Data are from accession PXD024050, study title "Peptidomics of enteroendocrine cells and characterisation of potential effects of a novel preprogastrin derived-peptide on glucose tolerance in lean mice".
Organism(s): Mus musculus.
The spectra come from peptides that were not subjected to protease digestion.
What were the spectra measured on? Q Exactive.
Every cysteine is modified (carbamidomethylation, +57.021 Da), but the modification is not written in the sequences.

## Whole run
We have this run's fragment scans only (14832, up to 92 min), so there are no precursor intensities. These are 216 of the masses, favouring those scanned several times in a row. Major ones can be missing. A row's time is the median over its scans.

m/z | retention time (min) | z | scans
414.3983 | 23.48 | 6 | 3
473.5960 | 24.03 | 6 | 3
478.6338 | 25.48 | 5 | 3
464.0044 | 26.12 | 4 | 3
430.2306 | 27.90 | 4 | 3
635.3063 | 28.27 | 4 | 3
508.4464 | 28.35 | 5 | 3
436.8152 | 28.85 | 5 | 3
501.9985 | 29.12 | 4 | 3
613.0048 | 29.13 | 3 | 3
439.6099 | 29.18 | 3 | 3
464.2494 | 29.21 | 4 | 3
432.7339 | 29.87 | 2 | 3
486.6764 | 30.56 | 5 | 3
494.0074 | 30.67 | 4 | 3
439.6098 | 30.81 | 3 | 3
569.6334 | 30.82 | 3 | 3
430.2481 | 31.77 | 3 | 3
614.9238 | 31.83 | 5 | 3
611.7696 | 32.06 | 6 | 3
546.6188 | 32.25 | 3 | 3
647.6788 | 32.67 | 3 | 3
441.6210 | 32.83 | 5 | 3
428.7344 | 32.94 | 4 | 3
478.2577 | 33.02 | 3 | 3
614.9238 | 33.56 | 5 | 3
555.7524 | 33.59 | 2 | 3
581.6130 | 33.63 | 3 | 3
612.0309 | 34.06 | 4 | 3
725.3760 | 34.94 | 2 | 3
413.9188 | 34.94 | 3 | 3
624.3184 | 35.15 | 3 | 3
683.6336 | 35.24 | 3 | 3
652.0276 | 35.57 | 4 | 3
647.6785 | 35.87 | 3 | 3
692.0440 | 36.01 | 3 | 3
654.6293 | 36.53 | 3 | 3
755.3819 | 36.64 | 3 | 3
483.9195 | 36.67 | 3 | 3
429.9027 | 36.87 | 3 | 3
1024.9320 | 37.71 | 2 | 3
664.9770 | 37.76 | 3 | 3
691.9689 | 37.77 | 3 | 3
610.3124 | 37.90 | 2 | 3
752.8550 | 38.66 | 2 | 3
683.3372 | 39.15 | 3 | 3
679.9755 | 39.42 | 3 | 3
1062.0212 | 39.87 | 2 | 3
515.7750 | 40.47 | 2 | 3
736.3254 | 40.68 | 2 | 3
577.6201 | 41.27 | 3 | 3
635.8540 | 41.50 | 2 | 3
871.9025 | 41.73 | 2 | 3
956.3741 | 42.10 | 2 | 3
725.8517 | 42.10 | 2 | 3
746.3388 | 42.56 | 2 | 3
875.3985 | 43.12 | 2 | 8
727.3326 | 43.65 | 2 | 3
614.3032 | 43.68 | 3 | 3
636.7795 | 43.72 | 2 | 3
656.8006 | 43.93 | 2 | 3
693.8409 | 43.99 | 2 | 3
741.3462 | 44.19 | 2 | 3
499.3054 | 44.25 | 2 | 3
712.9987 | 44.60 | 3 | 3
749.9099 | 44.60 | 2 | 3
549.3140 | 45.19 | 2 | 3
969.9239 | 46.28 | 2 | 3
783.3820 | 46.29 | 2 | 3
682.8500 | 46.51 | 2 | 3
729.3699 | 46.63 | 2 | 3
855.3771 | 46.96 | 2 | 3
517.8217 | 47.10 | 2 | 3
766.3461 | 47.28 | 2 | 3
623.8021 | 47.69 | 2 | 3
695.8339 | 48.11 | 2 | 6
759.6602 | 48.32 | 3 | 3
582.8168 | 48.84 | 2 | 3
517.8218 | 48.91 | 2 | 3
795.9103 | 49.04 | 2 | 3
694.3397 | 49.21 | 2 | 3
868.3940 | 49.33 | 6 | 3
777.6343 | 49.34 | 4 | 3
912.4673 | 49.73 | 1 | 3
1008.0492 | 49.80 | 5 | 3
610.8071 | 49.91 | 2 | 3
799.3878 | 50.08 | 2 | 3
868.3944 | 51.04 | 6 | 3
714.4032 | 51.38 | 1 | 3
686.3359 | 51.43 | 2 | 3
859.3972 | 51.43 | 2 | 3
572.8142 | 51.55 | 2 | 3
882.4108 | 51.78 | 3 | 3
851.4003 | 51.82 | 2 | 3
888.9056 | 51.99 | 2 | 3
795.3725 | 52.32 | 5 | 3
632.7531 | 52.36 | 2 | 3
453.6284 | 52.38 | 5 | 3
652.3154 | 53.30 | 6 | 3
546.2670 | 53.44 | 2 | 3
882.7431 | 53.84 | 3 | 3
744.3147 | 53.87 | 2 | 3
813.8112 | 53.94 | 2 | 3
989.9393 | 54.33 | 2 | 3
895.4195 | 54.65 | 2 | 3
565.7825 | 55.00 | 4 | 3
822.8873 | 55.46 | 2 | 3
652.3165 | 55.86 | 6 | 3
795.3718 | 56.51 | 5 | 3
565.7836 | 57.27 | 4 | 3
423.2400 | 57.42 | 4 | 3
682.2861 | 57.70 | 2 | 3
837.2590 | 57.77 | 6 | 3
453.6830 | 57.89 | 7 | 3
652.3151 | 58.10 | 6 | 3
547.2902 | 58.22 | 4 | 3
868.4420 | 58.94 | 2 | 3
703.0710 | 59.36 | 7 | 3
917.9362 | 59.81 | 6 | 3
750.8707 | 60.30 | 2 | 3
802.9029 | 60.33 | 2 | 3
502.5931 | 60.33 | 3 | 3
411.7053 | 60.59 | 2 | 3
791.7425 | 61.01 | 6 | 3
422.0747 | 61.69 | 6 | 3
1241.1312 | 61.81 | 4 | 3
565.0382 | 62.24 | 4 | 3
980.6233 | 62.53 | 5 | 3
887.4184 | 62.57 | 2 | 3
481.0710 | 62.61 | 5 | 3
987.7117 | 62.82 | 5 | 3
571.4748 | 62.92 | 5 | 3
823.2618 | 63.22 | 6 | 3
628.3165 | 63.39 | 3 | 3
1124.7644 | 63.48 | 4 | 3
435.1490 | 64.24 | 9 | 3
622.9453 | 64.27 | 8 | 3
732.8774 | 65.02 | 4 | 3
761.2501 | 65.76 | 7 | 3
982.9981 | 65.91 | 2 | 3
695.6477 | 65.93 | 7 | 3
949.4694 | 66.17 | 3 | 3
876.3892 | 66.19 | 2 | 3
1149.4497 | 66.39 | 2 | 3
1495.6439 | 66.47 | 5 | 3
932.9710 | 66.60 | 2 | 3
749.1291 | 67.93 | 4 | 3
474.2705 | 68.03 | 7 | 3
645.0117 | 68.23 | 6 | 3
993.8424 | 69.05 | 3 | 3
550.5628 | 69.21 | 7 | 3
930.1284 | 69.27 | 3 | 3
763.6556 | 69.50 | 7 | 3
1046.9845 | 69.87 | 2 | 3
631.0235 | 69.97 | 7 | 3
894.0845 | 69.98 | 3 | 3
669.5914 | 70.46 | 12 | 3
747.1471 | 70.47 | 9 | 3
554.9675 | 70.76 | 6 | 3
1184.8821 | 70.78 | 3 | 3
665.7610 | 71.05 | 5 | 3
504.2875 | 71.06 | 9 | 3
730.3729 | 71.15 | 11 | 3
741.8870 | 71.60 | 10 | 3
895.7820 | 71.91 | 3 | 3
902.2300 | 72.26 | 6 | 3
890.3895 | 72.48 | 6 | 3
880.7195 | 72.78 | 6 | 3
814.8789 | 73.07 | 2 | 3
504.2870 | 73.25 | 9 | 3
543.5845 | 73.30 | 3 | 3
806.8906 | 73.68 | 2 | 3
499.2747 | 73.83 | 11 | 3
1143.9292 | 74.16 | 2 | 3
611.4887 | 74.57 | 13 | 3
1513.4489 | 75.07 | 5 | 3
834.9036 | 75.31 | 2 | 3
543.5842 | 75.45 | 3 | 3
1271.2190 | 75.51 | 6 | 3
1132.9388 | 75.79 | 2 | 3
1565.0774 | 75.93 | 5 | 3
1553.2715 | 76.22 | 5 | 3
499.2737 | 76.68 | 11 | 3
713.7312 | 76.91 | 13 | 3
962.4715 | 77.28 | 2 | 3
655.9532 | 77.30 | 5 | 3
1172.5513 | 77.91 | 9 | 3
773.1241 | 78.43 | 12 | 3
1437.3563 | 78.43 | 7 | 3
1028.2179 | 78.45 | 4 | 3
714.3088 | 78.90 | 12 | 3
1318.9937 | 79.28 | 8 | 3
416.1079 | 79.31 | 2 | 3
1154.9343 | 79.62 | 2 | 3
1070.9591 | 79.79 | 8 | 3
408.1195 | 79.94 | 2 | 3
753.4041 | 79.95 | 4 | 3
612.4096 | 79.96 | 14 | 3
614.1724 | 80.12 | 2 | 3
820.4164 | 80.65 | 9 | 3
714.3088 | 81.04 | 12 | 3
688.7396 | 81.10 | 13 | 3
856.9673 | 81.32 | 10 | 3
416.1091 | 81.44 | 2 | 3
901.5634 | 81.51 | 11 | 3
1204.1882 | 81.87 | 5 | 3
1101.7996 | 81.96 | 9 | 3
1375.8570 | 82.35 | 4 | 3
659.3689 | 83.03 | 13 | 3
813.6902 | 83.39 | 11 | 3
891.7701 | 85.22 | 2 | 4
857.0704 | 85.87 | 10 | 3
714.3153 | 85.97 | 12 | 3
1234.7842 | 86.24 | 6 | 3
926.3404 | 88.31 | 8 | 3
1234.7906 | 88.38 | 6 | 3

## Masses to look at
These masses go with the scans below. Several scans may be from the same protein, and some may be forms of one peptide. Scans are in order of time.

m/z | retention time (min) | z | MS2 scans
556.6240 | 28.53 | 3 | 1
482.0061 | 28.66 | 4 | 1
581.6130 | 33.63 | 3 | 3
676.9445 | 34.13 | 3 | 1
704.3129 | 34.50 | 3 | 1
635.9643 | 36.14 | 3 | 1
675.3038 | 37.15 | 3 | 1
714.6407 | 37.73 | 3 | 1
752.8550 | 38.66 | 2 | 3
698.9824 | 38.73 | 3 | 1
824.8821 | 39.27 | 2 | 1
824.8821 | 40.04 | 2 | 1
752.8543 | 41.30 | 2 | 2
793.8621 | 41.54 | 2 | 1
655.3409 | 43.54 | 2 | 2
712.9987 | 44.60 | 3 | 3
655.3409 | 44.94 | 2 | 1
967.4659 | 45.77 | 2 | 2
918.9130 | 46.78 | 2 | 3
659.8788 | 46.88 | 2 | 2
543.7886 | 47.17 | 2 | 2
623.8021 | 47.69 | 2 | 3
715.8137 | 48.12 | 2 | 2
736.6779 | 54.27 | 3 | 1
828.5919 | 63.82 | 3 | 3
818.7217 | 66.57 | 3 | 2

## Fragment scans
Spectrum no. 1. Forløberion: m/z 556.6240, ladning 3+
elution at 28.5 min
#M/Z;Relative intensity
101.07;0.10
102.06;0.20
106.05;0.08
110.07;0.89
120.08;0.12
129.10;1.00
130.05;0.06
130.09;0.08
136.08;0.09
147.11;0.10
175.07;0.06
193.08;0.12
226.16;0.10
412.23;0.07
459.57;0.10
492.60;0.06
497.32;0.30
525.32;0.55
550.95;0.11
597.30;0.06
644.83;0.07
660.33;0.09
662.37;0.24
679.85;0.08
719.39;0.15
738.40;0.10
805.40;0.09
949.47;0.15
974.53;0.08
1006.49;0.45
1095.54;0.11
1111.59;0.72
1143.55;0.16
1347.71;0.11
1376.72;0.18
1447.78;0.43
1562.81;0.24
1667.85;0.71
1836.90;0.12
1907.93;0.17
Sequences that fit:
1. RAPSIHGGSGGRGVSVSS (prob. 90%)
Assigned peaks: 110.07 is H immonium, 1667.85 is p, 525.32 is b5, 1006.49 is y12, 497.32 is a5, 1562.81 is b17, 662.37 is b6, 1376.72 is b15, 1143.55 is y13, 719.39 is b7, 949.47 is y11, 193.08 is y2, 738.40 is b16++, 679.85 is b15-H2O++, 106.05 is y1, 412.23 is b4, 175.07 is y2-H2O

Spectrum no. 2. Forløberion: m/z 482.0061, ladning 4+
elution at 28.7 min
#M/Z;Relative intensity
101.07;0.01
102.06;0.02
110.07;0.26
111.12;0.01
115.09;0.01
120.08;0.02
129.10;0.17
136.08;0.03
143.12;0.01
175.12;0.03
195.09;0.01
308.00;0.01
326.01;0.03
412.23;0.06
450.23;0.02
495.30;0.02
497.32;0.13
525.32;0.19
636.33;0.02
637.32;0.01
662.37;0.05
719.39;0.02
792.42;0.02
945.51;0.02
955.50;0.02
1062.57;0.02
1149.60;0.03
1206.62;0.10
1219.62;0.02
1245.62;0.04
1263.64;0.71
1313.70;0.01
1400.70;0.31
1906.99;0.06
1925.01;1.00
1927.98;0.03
Relative to scan 1, the neutral mass is about 257.15 Da heavier. Shared peaks include that scan's b4, b5, b6 and b7. Shifted by that mass: that scan's y2 to 450.23 (y4 here), y11 to 1206.62 (y13 here), y12 to 1263.64 (y14 here), y13 to 1400.70 (y15 here).
Sequences that fit:
1. RAPSIHGGSGGRGVSVSSTR (prob. 99%)
Assigned peaks: 1925.01 is p, 1263.64 is y14, 1400.70 is y15, 110.07 is H immonium, 525.32 is b5, 497.32 is a5, 1206.62 is y13, 412.23 is b4, 662.37 is b6, 1245.62 is y14-H2O, 1149.60 is y12, 175.12 is y1, 1062.57 is y11, 450.23 is y4, 719.39 is b7, 636.33 is y6, 792.42 is y8, 195.09 is int HG

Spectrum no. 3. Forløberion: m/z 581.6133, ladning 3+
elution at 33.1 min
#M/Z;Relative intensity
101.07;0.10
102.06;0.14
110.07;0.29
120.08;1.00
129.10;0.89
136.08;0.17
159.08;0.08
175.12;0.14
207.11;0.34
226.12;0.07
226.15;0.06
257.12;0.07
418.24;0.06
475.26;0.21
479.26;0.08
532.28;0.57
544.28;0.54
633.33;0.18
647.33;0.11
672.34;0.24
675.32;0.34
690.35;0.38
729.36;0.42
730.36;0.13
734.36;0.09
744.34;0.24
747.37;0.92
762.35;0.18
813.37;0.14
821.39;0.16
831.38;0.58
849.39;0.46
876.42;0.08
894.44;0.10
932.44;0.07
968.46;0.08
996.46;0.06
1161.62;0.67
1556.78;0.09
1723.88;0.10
Sequences that fit:
1. RQTSAMSSFGGTGGGSVR (prob. 99%)
Assigned peaks: 120.08 is F immonium, 747.37 is y9, 831.38 is b8-H2O, 532.28 is y6, 544.28 is b5, 849.39 is b8, 729.36 is y9-H2O, 690.35 is y8, 675.32 is b6, 672.34 is y8-H2O, 744.34 is b7-H2O, 475.26 is y5, 762.35 is b7, 633.33 is y7, 821.39 is a8, 175.12 is y1, 647.33 is a6, 894.44 is y10, 734.36 is a7, 159.08 is int SA, 968.46 is a9, 996.46 is b9, 418.24 is y4

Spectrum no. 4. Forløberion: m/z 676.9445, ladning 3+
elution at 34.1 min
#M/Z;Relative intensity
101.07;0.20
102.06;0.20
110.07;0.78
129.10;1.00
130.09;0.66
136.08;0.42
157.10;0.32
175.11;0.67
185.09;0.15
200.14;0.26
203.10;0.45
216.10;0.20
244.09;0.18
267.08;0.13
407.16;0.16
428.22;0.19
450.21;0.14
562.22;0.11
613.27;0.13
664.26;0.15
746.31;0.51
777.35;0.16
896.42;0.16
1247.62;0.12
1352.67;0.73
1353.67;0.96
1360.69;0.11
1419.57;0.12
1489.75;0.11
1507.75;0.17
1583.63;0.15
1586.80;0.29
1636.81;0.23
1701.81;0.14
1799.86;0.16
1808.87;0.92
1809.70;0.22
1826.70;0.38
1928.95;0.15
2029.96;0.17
Sequences that fit:
1. TTNEYDGHTTYPSHQYD (prob. 90%)
Assigned peaks: 110.07 is H immonium, 175.11 is a2, 746.31 is y6, 203.10 is b2, 136.08 is Y immonium, 1826.70 is y15, 1809.70 is y15-NH3, 102.06 is E immonium, 101.07 is Q immonium, 407.16 is y3-H2O, 185.09 is b2-H2O, 1583.63 is y13, 450.21 is int PSHQ, 613.27 is int PSHQY, 562.22 is y4

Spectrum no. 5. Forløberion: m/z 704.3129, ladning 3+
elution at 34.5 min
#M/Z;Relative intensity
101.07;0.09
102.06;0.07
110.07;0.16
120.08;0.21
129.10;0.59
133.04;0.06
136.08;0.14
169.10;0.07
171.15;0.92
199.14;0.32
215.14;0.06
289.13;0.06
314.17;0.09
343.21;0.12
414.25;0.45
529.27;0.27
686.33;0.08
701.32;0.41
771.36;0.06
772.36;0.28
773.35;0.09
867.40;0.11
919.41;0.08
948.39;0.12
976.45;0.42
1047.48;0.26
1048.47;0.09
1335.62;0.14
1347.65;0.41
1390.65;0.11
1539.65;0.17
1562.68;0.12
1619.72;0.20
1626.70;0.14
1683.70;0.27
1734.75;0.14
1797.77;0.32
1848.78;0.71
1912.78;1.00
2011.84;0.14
Sequences that fit:
1. VVDNGSGM(+15.99)CKAGFAGDDAPRA (prob. 99%)
Assigned peaks: 1912.78 is y19, 171.15 is a2, 1848.78 is y19-CH4SO, 414.25 is y4, 976.45 is y10, 701.32 is y7, 199.14 is b2, 1797.77 is y18, 772.36 is y8, 529.27 is y5, 1683.70 is y17, 1047.48 is y11, 120.08 is F immonium, 1619.72 is y17-CH4SO, 1539.65 is y15, 1626.70 is y16, 1335.62 is y13, 2011.84 is y20, 343.21 is y3, 948.39 is y19-NH3++, 314.17 is b3, 919.41 is y9, 169.10 is int AP, 133.04 is C(cam) immonium, 289.13 is int CK

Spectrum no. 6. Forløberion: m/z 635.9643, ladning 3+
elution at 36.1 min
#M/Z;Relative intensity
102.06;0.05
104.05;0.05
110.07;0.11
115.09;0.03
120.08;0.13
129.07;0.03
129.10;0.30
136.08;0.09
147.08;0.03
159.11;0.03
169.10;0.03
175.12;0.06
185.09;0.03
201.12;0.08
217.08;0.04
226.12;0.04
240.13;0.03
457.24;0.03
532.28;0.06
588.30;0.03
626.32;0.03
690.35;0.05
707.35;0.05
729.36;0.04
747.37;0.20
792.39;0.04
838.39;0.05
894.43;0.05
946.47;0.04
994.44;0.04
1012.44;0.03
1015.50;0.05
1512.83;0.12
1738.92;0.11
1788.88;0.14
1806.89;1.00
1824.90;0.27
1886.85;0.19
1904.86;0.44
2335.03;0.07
Against scan 3, this peptide measures about 163.05 Da heavier. Recurring here: that scan's y1, y6, y8, y9 and y10. Shifted by that mass: that scan's b5 to 707.35 (b6 here), b6 to 838.39 (b7 here), b8 to 1012.44 (b9 here).
Sequences that fit:
1. YRQTSAMSSFGGTGGGSVR (prob. 90%)
Assigned peaks: 747.37 is y9, 120.08 is F immonium, 136.08 is Y immonium, 532.28 is y6, 175.12 is y1, 894.43 is y10, 690.35 is y8, 707.35 is b6, 104.05 is M immonium, 838.39 is b7, 729.36 is y9-H2O, 994.44 is b9-H2O, 1012.44 is b9

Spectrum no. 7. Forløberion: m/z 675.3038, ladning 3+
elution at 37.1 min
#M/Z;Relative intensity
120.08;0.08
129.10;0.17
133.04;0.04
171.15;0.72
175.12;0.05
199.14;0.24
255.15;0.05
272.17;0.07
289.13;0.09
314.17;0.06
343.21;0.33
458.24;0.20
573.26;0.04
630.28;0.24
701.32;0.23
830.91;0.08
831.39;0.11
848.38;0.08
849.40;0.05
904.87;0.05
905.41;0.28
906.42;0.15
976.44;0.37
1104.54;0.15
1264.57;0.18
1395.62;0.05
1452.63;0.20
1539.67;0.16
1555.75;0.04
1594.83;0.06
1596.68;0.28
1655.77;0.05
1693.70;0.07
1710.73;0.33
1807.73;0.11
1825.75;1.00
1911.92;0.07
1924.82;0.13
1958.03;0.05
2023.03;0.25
Relative to scan 5, the neutral mass is about 87.03 Da lighter. Recurring here: scan 5's b2 and b3. Shifted by that mass: scan 5's y15 to 1452.63 (y14 here), y16 to 1539.67 (y15 here), y17 to 1596.68 (y16 here), y18 to 1710.73 (y17 here), y19 to 1825.75 (y18 here).
Sequences that fit:
1. VVDNGSGMCKAGFAGDDAPR (prob. 99%)
Assigned peaks: 1825.75 is y18, 171.15 is a2, 976.44 is y10, 343.21 is y3, 1710.73 is y17, 1596.68 is y16, 905.41 is y9, 630.28 is y6, 199.14 is b2, 701.32 is y7, 458.24 is y4, 1452.63 is y14, 1264.57 is y12, 1539.67 is y15, 1104.54 is y11, 1924.82 is y19, 1807.73 is y18-H2O, 289.13 is int CK, 120.08 is F immonium, 848.38 is y8, 272.17 is y2, 1693.70 is y17-NH3, 314.17 is b3, 255.15 is y2-NH3, 1395.62 is y13, 904.87 is y18-NH3++, 175.12 is y1, 573.26 is y5, 133.04 is C(cam) immonium

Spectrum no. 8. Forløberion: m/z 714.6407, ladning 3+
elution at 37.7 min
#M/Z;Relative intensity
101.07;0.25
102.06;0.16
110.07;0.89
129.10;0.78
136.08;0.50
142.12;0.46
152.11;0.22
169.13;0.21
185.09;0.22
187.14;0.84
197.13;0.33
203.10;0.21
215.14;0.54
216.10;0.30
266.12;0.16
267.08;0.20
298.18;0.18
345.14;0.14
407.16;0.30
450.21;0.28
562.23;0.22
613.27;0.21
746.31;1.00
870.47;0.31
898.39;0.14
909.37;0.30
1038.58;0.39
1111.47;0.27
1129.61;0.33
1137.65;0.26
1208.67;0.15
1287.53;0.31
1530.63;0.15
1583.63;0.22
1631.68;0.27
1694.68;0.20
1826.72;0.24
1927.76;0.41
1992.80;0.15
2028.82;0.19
Against scan 4, this peptide measures about 113.09 Da heavier. Shared peaks include scan 4's y4, y6, y13 and y15.
Sequences that fit:
1. LTTNEYDGHTTYPSHQYD (prob. 90%)
Assigned peaks: 746.31 is y6, 110.07 is H immonium, 187.14 is a2, 215.14 is b2, 136.08 is Y immonium, 1927.76 is y16, 197.13 is b2-H2O, 1287.53 is y11-H2O, 407.16 is y3-H2O, 216.10 is int TN, 909.37 is y7, 450.21 is int PSHQ, 1111.47 is y9, 101.07 is Q immonium, 1826.72 is y15, 1583.63 is y13, 185.09 is int PS, 562.23 is y4, 203.10 is int TT, 613.27 is int PSHQY, 1694.68 is y14-H2O, 2028.82 is y17, 298.18 is b3-H2O, 102.06 is E immonium, 266.12 is int HQ, 345.14 is int TNE

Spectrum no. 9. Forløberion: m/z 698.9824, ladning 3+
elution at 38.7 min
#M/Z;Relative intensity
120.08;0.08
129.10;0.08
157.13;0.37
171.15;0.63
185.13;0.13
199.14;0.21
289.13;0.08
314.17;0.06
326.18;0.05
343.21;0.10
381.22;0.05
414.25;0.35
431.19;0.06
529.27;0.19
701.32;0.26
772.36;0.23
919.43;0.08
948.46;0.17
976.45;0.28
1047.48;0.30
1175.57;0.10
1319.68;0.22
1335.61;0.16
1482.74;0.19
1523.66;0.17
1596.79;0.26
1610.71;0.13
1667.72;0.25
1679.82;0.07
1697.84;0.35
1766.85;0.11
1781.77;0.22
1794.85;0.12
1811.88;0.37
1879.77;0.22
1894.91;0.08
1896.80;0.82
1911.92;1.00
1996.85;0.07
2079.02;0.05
Against scan 5, the neutral mass is about 15.99 Da lighter. Shared peaks include that scan's y4, y5, y7, y8, y9, y10, y11 and y13. Shifted by that mass: scan 5's y15 to 1523.66, y16 to 1610.71, y17 to 1667.72, y18 to 1781.77, y19 to 1896.80.
Sequences that fit:
1. VVDNGSGMCKAGFAGDDAPRA (prob. 99%)
Assigned peaks: 1896.80 is y19, 171.15 is a2, 414.25 is y4, 1047.48 is y11, 976.45 is y10, 701.32 is y7, 1667.72 is y17, 772.36 is y8, 1781.77 is y18, 1879.77 is y19-NH3, 199.14 is b2, 529.27 is y5, 1523.66 is y15, 1335.61 is y13, 1610.71 is y16, 1175.57 is y12, 343.21 is y3, 919.43 is y9, 289.13 is int CK, 120.08 is F immonium, 314.17 is b3, 326.18 is y3-NH3
Probably mixed in: AITNTNYGICLDSRRSKQ (3+), giving 185.13 is b2, 1319.68 is y11, 1482.74 is y12, 1596.79 is y13, 1697.84 is y14, 1811.88 is y15

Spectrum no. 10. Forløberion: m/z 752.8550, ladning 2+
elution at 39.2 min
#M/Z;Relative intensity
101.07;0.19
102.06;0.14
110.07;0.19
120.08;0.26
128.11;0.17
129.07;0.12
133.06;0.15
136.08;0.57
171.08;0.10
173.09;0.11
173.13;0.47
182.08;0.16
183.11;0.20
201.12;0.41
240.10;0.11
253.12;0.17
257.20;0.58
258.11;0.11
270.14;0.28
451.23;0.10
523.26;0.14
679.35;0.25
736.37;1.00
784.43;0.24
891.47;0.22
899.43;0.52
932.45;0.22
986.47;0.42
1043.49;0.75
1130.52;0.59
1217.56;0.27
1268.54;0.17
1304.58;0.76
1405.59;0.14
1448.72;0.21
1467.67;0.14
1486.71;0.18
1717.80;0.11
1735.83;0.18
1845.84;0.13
Sequences that fit:
1. VTSSSGSYGGVRGGSF (prob. 99%)
Assigned peaks: 736.37 is y8, 1304.58 is y14, 1043.49 is y11, 1130.52 is y12, 136.08 is Y immonium, 899.43 is y9, 173.13 is a2, 986.47 is y10, 201.12 is b2, 270.14 is b3-H2O, 1217.56 is y13, 120.08 is F immonium, 679.35 is y7, 183.11 is b2-H2O, 253.12 is y2, 523.26 is y5

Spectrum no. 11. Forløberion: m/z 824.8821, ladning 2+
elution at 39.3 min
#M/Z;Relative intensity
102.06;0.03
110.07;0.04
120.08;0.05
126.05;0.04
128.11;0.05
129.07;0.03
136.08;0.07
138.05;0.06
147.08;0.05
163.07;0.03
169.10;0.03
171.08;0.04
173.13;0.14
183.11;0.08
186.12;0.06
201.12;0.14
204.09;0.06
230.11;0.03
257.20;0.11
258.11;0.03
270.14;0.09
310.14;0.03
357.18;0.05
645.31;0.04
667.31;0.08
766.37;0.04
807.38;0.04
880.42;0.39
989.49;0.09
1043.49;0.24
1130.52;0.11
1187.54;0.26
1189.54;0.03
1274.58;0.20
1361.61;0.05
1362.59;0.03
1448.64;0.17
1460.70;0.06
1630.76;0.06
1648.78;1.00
Relative to scan 10, this peptide measures about 144.05 Da heavier. The peaks in common include scan 10's b2. Moved by the same mass: scan 10's y5 to 667.31 (y7 here), y8 to 880.42 (y10 here), y9 to 1043.49 (y11 here), y10 to 1130.52 (y12 here), y11 to 1187.54 (y13 here).
Sequences that fit:
1. VTSSSGSYGGVRGGSFSG (prob. 99%)
Assigned peaks: 880.42 is y10, 1187.54 is y13, 1043.49 is y11, 1274.58 is y14, 1448.64 is y16, 201.12 is b2, 173.13 is a2, 1130.52 is y12, 270.14 is b3-H2O, 667.31 is y7, 183.11 is b2-H2O, 136.08 is Y immonium, 120.08 is F immonium, 1361.61 is y15, 357.18 is b4-H2O, 766.37 is y8, 310.14 is y3, 163.07 is y2

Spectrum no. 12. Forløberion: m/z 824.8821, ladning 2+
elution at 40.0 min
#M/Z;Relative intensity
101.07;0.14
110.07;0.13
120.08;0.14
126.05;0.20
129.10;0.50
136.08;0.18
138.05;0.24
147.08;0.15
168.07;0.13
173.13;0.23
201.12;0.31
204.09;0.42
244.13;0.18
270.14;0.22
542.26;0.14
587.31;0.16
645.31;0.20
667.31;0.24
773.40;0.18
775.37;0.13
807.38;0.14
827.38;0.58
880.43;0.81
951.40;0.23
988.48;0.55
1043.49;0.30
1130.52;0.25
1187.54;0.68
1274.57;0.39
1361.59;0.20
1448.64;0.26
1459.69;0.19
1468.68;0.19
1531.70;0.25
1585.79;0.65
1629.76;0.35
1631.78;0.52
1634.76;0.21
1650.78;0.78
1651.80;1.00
The same precursor as scan 11. The peaks in common include that scan's b2, y7, y10, y11, y12, y13, y14 and y16.
Sequences that fit:
1. VTSSSGSYGGVRGGSFSG (prob. 90%)
Assigned peaks: 880.43 is y10, 1187.54 is y13, 1274.57 is y14, 201.12 is b2, 1043.49 is y11, 1448.64 is y16, 1130.52 is y12, 667.31 is y7, 173.13 is a2, 270.14 is b3-H2O, 1468.68 is b16-H2O, 136.08 is Y immonium, 120.08 is F immonium

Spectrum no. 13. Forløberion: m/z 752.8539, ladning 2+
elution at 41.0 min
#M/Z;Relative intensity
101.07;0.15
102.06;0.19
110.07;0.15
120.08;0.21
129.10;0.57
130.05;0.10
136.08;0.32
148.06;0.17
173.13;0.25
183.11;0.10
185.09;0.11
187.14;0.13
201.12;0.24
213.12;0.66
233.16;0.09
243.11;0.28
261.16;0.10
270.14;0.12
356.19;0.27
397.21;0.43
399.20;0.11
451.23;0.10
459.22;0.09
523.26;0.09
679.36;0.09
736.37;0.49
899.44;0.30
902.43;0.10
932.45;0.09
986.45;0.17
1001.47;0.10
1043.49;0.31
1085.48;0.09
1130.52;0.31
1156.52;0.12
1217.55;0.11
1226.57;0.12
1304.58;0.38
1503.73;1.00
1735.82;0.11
The same precursor as scan 10, but 2 min later. Recurring here: that scan's y5, y7, y8, y9, y11, y12, y13 and y14.
Sequences that fit:
1. VTSSSGSYGGVRGGSF (prob. 99%)
Assigned peaks: 736.37 is y8, 1304.58 is y14, 136.08 is Y immonium, 1043.49 is y11, 1130.52 is y12, 899.44 is y9, 173.13 is a2, 201.12 is b2, 120.08 is F immonium, 270.14 is b3-H2O, 1217.55 is y13, 183.11 is b2-H2O, 679.36 is y7, 523.26 is y5

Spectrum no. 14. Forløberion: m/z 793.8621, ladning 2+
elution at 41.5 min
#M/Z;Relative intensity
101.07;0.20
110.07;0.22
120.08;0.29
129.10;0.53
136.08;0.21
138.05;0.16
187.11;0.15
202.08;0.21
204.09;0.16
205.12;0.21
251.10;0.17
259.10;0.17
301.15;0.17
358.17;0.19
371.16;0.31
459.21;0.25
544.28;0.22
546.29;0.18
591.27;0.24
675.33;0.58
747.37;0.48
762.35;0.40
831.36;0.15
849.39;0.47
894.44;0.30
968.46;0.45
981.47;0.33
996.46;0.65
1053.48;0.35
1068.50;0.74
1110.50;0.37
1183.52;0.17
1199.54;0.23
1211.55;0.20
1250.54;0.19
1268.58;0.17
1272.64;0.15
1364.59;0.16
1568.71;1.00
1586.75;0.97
Relative to scan 3, the neutral mass is about 156.11 Da lighter. The peaks in common include scan 3's b5, b6, b7, b8 and b9. Moved by the same mass: that scan's y9 to 591.27 (y8 here).
Sequences that fit:
1. RQTSAMSSFGGTGGGSV (prob. 99%)
Assigned peaks: 996.46 is b9, 675.33 is b6, 849.39 is b8, 968.46 is a9, 762.35 is b7, 1110.50 is b11, 1053.48 is b10, 120.08 is F immonium, 591.27 is y8, 544.28 is b5, 205.12 is y2, 202.08 is int GGS, 1211.55 is b12, 358.17 is y5-H2O, 301.15 is y4-H2O, 259.10 is int GGGS, 1268.58 is b13, 1364.59 is b15-H2O, 187.11 is y2-H2O

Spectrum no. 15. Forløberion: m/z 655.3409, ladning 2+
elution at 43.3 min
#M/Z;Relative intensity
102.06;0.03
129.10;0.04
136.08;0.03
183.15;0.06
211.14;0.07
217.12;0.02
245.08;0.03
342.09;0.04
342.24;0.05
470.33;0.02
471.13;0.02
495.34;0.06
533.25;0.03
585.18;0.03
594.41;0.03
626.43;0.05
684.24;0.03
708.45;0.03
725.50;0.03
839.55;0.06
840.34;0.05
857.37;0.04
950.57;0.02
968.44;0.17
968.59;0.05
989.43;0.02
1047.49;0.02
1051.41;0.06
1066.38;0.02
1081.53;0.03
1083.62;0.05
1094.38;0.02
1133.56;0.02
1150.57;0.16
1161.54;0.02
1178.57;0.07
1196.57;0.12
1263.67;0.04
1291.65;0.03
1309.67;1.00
Sequences that fit:
1. (-17.03)-QDDENVRKPLL (prob. 99%)
Assigned peaks: 1309.67 is p, 968.44 is b8, 1178.57 is b10, 839.55 is y7, 495.34 is int RKPL, 342.24 is y3, 1083.62 is y9, 968.59 is y8, 840.34 is b7, 626.43 is y5, 342.09 is b3, 102.06 is E immonium, 585.18 is b5, 725.50 is y6, 533.25 is b9++, 684.24 is b6, 1161.54 is b10-NH3, 1047.49 is b9-H2O, 471.13 is b4, 470.33 is y4, 950.57 is y8-H2O

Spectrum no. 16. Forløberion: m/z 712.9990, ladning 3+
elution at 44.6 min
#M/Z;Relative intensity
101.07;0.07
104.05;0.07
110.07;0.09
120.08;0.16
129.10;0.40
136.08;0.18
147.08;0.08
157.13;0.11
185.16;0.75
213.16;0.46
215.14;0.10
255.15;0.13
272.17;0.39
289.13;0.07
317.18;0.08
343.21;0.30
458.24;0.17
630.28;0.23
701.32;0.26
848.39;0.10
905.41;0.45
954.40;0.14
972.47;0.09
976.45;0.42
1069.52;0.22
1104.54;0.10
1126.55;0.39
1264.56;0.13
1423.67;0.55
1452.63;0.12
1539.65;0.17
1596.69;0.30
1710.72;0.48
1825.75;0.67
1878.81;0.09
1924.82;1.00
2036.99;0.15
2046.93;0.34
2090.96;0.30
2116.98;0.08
Compared with scan 7, this peptide measures about 113.09 Da heavier. The peaks in common include that scan's y10, y11, y12, y14, y16, y17, y18 and y19.
Sequences that fit:
1. LVVDNGSGMCKAGFAGDDAPR (prob. 99%)
Assigned peaks: 1924.82 is y19, 185.16 is a2, 1825.75 is y18, 1710.72 is y17, 213.16 is b2, 905.41 is y9, 976.45 is y10, 272.17 is y2, 343.21 is y3, 1596.69 is y16, 701.32 is y7, 630.28 is y6, 458.24 is y4, 120.08 is F immonium, 954.40 is y19-NH3++, 1264.56 is y12, 255.15 is y2-NH3, 1452.63 is y14, 1104.54 is y11, 848.39 is y8, 104.05 is M immonium, 289.13 is int CK

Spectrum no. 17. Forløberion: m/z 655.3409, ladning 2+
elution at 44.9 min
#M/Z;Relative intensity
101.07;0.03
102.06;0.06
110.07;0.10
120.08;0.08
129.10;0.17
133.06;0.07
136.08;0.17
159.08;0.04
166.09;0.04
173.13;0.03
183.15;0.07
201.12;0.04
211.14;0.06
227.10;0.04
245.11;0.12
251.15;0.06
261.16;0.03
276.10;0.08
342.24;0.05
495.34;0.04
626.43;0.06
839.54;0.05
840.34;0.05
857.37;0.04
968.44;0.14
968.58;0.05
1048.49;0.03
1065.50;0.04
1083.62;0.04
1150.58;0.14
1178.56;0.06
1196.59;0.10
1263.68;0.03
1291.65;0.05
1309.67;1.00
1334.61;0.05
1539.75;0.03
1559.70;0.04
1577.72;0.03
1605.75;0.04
Same precursor as scan 15, but 2 min later. Shared peaks include that scan's b7, b8, b10, y3, y5, y7, y8 and y9.
Sequences that fit:
1. (-17.03)-QDDENVRKPLL (prob. 99%)
Assigned peaks: 1309.67 is p, 968.44 is b8, 1150.58 is a10, 1178.56 is b10, 102.06 is E immonium, 626.43 is y5, 839.54 is y7, 968.58 is y8, 342.24 is y3, 840.34 is b7, 1065.50 is b9, 1083.62 is y9, 101.07 is Q immonium

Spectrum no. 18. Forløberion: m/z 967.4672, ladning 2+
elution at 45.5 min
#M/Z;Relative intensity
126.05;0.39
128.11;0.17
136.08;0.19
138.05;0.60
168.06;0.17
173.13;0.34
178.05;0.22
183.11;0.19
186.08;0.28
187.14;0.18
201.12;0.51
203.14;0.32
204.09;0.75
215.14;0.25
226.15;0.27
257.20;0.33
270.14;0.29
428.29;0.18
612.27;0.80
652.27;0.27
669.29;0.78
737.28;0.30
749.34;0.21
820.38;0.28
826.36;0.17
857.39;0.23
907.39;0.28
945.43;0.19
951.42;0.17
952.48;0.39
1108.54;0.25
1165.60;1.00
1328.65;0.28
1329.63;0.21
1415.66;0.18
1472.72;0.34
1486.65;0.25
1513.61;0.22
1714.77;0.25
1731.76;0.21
Compared with scan 11, the neutral mass is about 285.17 Da heavier. The peaks in common include scan 11's b2. Moved by the same mass: scan 11's y7 to 952.48 (y10 here), y10 to 1165.60 (y13 here), y11 to 1328.65 (y14 here), y13 to 1472.72 (y16 here).
Sequences that fit:
1. VTSSSGSYGGVRGGSFSGTLA (prob. 90%)
Assigned peaks: 1165.60 is y13, 201.12 is b2, 952.48 is y10, 173.13 is a2, 1472.72 is y16, 203.14 is y2, 270.14 is b3-H2O, 1328.65 is y14, 1714.77 is b19-NH3, 857.39 is b19-H2O++, 1731.76 is b19, 136.08 is Y immonium, 183.11 is b2-H2O, 826.36 is b9

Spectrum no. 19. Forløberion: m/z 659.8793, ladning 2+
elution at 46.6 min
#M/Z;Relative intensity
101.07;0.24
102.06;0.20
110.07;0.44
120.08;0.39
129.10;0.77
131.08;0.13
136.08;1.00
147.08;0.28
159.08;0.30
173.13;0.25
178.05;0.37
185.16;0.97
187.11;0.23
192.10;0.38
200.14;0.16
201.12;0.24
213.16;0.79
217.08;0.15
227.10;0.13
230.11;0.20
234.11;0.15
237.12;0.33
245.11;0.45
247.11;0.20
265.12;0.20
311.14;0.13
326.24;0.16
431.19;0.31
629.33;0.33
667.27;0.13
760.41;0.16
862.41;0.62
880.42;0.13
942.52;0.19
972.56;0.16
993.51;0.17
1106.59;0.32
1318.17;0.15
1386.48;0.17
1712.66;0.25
Sequences that fit:
1. VIILNHPGQISAG (prob. 99%)
Assigned peaks: 185.16 is a2, 213.16 is b2, 110.07 is H immonium, 629.33 is y7, 1106.59 is y11, 147.08 is y2, 993.51 is y10, 326.24 is b3, 972.56 is b9, 234.11 is y3, 880.42 is y9

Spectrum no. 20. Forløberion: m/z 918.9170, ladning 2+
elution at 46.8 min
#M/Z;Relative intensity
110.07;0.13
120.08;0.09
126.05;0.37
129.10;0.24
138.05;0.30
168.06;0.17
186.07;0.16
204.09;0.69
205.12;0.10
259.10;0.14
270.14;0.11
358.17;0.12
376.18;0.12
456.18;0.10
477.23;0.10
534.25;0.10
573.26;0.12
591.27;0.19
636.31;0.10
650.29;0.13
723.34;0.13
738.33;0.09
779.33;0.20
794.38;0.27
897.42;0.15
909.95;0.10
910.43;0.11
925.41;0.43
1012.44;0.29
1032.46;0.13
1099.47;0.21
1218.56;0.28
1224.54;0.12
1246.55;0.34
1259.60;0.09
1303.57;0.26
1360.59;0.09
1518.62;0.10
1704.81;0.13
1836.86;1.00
Compared with scan 14, the neutral mass is about 250.11 Da heavier. Shared peaks include that scan's y2 and y8. Shifted by that mass: that scan's b5 to 794.38 (b7 here), b6 to 925.41 (b8 here), b7 to 1012.44 (b9 here), b9 to 1246.55 (b11 here), b10 to 1303.57 (b12 here).
Sequences that fit:
1. SYRQTSAMSSFGGTGGGSV (prob. 99%)
Assigned peaks: 925.41 is b8, 1246.55 is b11, 1012.44 is b9, 794.38 is b7, 1303.57 is b12, 1099.47 is b10, 779.33 is b16-H2O++, 591.27 is y8, 897.42 is a8, 259.10 is int GGGS, 723.34 is b6, 573.26 is y8-H2O, 358.17 is y5-H2O, 376.18 is y5, 636.31 is b5, 205.12 is y2, 534.25 is y7, 477.23 is y6, 120.08 is F immonium, 1360.59 is b13, 738.33 is y9

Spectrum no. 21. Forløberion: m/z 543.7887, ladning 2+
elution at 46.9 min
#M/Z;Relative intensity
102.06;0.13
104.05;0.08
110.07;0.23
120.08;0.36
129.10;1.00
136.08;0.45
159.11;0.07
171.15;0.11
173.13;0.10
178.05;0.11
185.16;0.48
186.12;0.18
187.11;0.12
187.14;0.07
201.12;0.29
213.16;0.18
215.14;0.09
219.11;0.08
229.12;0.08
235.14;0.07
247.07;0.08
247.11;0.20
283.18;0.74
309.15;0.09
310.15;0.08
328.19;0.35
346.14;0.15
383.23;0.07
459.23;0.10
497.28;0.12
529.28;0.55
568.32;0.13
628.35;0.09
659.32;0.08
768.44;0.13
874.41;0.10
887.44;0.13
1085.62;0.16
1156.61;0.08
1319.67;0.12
Sequences that fit:
1. IVDMVPGKPM (prob. 99%)
Assigned peaks: 283.18 is int PGK, 529.28 is y5, 185.16 is a2, 328.19 is b3, 247.11 is y2, 213.16 is b2, 346.14 is int VDM, 459.23 is b4, 874.41 is y8, 628.35 is y6, 104.05 is M immonium

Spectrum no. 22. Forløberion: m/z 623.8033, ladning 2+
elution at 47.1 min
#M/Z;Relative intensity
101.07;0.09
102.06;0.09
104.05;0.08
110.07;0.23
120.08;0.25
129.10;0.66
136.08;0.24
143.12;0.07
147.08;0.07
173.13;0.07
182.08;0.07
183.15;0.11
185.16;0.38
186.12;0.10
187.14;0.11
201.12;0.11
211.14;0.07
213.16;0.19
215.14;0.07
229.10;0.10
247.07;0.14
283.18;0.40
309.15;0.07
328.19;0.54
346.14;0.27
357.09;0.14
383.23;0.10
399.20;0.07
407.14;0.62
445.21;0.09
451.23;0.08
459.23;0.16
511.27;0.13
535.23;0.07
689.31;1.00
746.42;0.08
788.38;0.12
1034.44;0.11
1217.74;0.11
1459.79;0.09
Relative to scan 21, the neutral mass is about 160.03 Da heavier. The peaks in common include that scan's b2, b3 and b4. Shifted by that mass: scan 21's y2 to 407.14 (y3 here), y5 to 689.31 (y6 here), y6 to 788.38 (y7 here), y8 to 1034.44 (y9 here).
Sequences that fit:
1. IVDMVPGKPMC (prob. 95%)
Assigned peaks: 689.31 is y6, 407.14 is y3, 328.19 is b3, 283.18 is int PGK, 185.16 is a2, 346.14 is int VDM, 213.16 is b2, 459.23 is b4, 247.07 is int DM, 511.27 is int PGKPM, 788.38 is y7, 1034.44 is y9, 229.10 is int PM, 186.12 is int GK, 445.21 is int VDMV, 104.05 is M immonium, 535.23 is y4

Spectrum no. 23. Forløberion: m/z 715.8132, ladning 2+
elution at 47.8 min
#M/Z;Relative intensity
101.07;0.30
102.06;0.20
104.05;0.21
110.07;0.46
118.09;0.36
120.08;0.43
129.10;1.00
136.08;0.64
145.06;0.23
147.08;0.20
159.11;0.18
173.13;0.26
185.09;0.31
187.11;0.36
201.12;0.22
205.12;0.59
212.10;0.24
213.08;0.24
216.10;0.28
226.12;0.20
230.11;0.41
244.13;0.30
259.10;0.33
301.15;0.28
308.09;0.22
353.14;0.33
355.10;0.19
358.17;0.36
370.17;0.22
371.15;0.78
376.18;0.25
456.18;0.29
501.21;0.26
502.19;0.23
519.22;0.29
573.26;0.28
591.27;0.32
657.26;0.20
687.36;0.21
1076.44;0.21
Compared with scan 14, this peptide measures about 156.10 Da lighter. Recurring here: scan 14's y2 and y8. Moved by the same mass: that scan's b6 to 519.22 (b5 here).
Sequences that fit:
1. QTSAMSSFGGTGGGSV (prob. 90%)
Assigned peaks: 371.15 is b4-NH3, 205.12 is y2, 120.08 is F immonium, 230.11 is b2, 358.17 is y5-H2O, 187.11 is y2-H2O, 118.09 is y1, 259.10 is int GGGS, 591.27 is y8, 244.13 is y3-H2O, 519.22 is b5, 301.15 is y4-H2O, 573.26 is y8-H2O, 216.10 is int GGT, 501.21 is b5-H2O, 376.18 is y5, 212.10 is b2-H2O, 213.08 is b2-NH3, 145.06 is int GS, 502.19 is b5-NH3, 370.17 is b4-H2O, 104.05 is M immonium

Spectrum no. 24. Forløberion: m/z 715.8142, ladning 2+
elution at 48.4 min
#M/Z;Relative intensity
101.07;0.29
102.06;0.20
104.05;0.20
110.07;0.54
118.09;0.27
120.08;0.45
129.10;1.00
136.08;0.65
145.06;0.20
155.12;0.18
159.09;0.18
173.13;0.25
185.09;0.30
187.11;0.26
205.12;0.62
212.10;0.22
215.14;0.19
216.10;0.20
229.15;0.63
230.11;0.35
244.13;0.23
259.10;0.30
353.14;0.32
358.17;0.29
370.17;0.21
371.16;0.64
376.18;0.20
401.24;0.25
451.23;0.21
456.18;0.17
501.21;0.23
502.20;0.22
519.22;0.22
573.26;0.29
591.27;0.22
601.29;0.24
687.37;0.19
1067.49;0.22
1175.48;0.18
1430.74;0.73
The same precursor as scan 23. The peaks in common include scan 23's b2, b5, y1, y2, y5 and y8.
Sequences that fit:
1. QTSAMSSFGGTGGGSV (prob. 90%)
Assigned peaks: 371.16 is b4-NH3, 205.12 is y2, 120.08 is F immonium, 230.11 is b2, 259.10 is int GGGS, 573.26 is y8-H2O, 358.17 is y5-H2O, 118.09 is y1, 187.11 is y2-H2O, 501.21 is b5-H2O, 244.13 is y3-H2O, 212.10 is b2-H2O, 519.22 is b5, 591.27 is y8, 502.20 is b5-NH3, 370.17 is b4-H2O, 104.05 is M immonium, 145.06 is int GS, 376.18 is y5, 216.10 is int GGT

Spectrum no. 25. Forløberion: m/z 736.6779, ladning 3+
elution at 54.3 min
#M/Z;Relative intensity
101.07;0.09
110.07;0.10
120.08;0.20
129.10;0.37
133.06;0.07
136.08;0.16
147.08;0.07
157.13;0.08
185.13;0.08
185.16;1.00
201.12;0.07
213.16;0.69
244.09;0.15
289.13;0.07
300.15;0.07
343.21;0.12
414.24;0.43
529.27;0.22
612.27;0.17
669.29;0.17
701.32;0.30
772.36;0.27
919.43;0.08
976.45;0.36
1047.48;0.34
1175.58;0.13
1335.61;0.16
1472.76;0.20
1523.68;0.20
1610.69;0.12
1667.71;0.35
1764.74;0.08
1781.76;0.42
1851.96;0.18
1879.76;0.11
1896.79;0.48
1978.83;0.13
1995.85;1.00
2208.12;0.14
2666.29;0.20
Compared with scan 16, this peptide measures about 71.04 Da heavier. The peaks in common include that scan's b2. Shifted by that mass: scan 16's y2 to 343.21 (y3 here), y3 to 414.24 (y4 here), y4 to 529.27 (y5 here), y6 to 701.32 (y7 here), y7 to 772.36 (y8 here).
Sequences that fit:
1. LVVDNGSGMCKAGFAGDDAPRA (prob. 99%)
Assigned peaks: 1995.85 is y20, 185.16 is a2, 213.16 is b2, 1896.79 is y19, 414.24 is y4, 1781.76 is y18, 976.45 is y10, 1667.71 is y17, 1047.48 is y11, 701.32 is y7, 772.36 is y8, 529.27 is y5, 1523.68 is y15, 120.08 is F immonium, 1335.61 is y13, 244.09 is int AGD, 1175.58 is y12, 1978.83 is y20-NH3, 1610.69 is y16, 343.21 is y3, 1879.76 is y19-NH3, 1764.74 is y18-NH3, 919.43 is y9, 289.13 is int CK

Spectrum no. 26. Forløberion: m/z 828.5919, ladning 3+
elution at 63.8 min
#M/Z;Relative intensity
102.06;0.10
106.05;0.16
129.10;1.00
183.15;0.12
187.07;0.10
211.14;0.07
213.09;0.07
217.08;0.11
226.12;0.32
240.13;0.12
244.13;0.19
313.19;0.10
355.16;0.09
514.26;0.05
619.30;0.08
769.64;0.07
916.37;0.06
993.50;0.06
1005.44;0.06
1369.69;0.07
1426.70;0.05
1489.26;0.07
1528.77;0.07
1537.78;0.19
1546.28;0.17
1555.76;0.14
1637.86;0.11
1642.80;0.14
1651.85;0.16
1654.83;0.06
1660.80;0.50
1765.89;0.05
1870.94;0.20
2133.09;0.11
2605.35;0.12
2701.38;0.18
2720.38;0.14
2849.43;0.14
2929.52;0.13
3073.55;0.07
Sequences that fit: unidentified

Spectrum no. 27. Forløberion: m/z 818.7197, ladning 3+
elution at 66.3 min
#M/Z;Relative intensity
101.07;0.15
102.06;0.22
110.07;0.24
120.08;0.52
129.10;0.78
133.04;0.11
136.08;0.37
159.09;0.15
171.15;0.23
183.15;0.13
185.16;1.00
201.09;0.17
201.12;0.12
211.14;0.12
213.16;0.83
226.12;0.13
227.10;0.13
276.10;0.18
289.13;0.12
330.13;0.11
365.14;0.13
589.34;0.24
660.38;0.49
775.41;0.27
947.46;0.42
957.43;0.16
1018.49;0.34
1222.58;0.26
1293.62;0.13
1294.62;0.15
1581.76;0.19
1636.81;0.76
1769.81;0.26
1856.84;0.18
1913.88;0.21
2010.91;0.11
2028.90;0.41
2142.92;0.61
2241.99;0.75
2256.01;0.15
Relative to scan 25, the neutral mass is about 246.13 Da heavier. The peaks in common include that scan's b2. Moved by the same mass: that scan's y3 to 589.34 (y5 here), y4 to 660.38 (y6 here), y5 to 775.41 (y7 here), y7 to 947.46 (y9 here), y8 to 1018.49 (y10 here).
Sequences that fit:
1. LVVDNGSGMCKAGFAGDDAPRAVF (prob. 99%)
Assigned peaks: 185.16 is a2, 213.16 is b2, 2241.99 is y22, 2142.92 is y21, 120.08 is F immonium, 660.38 is y6, 947.46 is y9, 1018.49 is y10, 775.41 is y7, 1222.58 is y12, 1769.81 is y17, 589.34 is y5, 1913.88 is y19, 1581.76 is y15, 276.10 is int SGM, 1856.84 is y18, 957.43 is y19++, 1294.62 is y13 13C, 1293.62 is y13, 289.13 is int CK, 2010.91 is y20-NH3, 133.04 is C(cam) immonium

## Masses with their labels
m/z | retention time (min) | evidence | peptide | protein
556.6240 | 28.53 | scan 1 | RAPSIHGGSGGRGVSVSS | Krt19 (or a close relative)
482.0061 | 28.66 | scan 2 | RAPSIHGGSGGRGVSVSSTR | Krt19 (or a close relative)
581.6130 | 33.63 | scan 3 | RQTSAMSSFGGTGGGSVR | Krt19 (or a close relative)
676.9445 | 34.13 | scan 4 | TTNEYDGHTTYPSHQYD | Blvrb
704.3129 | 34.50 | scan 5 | VVDNGSGM(+15.99)CKAGFAGDDAPRA | Actb
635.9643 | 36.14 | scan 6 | YRQTSAMSSFGGTGGGSVR | Krt19 (or a close relative)
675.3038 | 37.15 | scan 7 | VVDNGSGMCKAGFAGDDAPR | Actb
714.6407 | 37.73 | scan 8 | LTTNEYDGHTTYPSHQYD | Blvrb
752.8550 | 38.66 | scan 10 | VTSSSGSYGGVRGGSF | Krt19 (or a close relative)
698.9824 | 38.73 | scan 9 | VVDNGSGMCKAGFAGDDAPRA | Actb
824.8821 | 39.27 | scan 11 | VTSSSGSYGGVRGGSFSG | Krt19 (or a close relative)
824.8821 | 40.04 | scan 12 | VTSSSGSYGGVRGGSFSG | Krt19 (or a close relative)
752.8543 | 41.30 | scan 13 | VTSSSGSYGGVRGGSF | Krt19 (or a close relative)
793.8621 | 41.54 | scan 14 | RQTSAMSSFGGTGGGSV | Krt19 (or a close relative)
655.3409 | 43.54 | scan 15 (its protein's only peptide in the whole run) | (-17.03)-QDDENVRKPLL | Pip (rests on one peptide)
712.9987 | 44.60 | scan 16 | LVVDNGSGMCKAGFAGDDAPR | Actb
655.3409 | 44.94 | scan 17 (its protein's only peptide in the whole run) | (-17.03)-QDDENVRKPLL | Pip (rests on one peptide)
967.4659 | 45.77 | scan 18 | VTSSSGSYGGVRGGSFSGTLA | Krt19 (or a close relative)
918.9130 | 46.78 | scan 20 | SYRQTSAMSSFGGTGGGSV | Krt19 (or a close relative)
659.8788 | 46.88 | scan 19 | VIILNHPGQISAG | Eef1a1 (or a close relative)
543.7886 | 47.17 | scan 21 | IVDMVPGKPM | Eef1a1
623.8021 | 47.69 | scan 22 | IVDMVPGKPMC | Eef1a1
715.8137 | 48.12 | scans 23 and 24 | QTSAMSSFGGTGGGSV | Krt19 (or a close relative)
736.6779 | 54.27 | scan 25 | LVVDNGSGMCKAGFAGDDAPRA | Actb
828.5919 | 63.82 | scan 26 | unknown | -
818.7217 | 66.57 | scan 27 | LVVDNGSGMCKAGFAGDDAPRAVF | Actb

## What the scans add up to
- Scans 1, 2, 3, 6, 10, 11, 12, 13, 14, 18, 20, 23 and 24: 10 peptides of Keratin, type I cytoskeletal 19 (Krt19, P19001). These scans cover residues 5-24, 32-51 and 53-73 of its 403 residues.
- Scans 4 and 8: 2 peptides of Flavin reductase (NADPH) (Blvrb, Q923D2). These scans cover residues 189-206 of its 206 residues.
- Scans 5, 7, 9, 16, 25 and 27: 5 peptides of Actin, cytoplasmic 1 (Actb, P60710). These scans cover residues 8-31 of its 375 residues.
- Scans 19, 21 and 22: 3 peptides of Elongation factor 1-alpha 1 (Eef1a1, P10126). These scans cover residues 344-356 and 401-411 of its 462 residues. 1 of the peptides could also come from a close relative.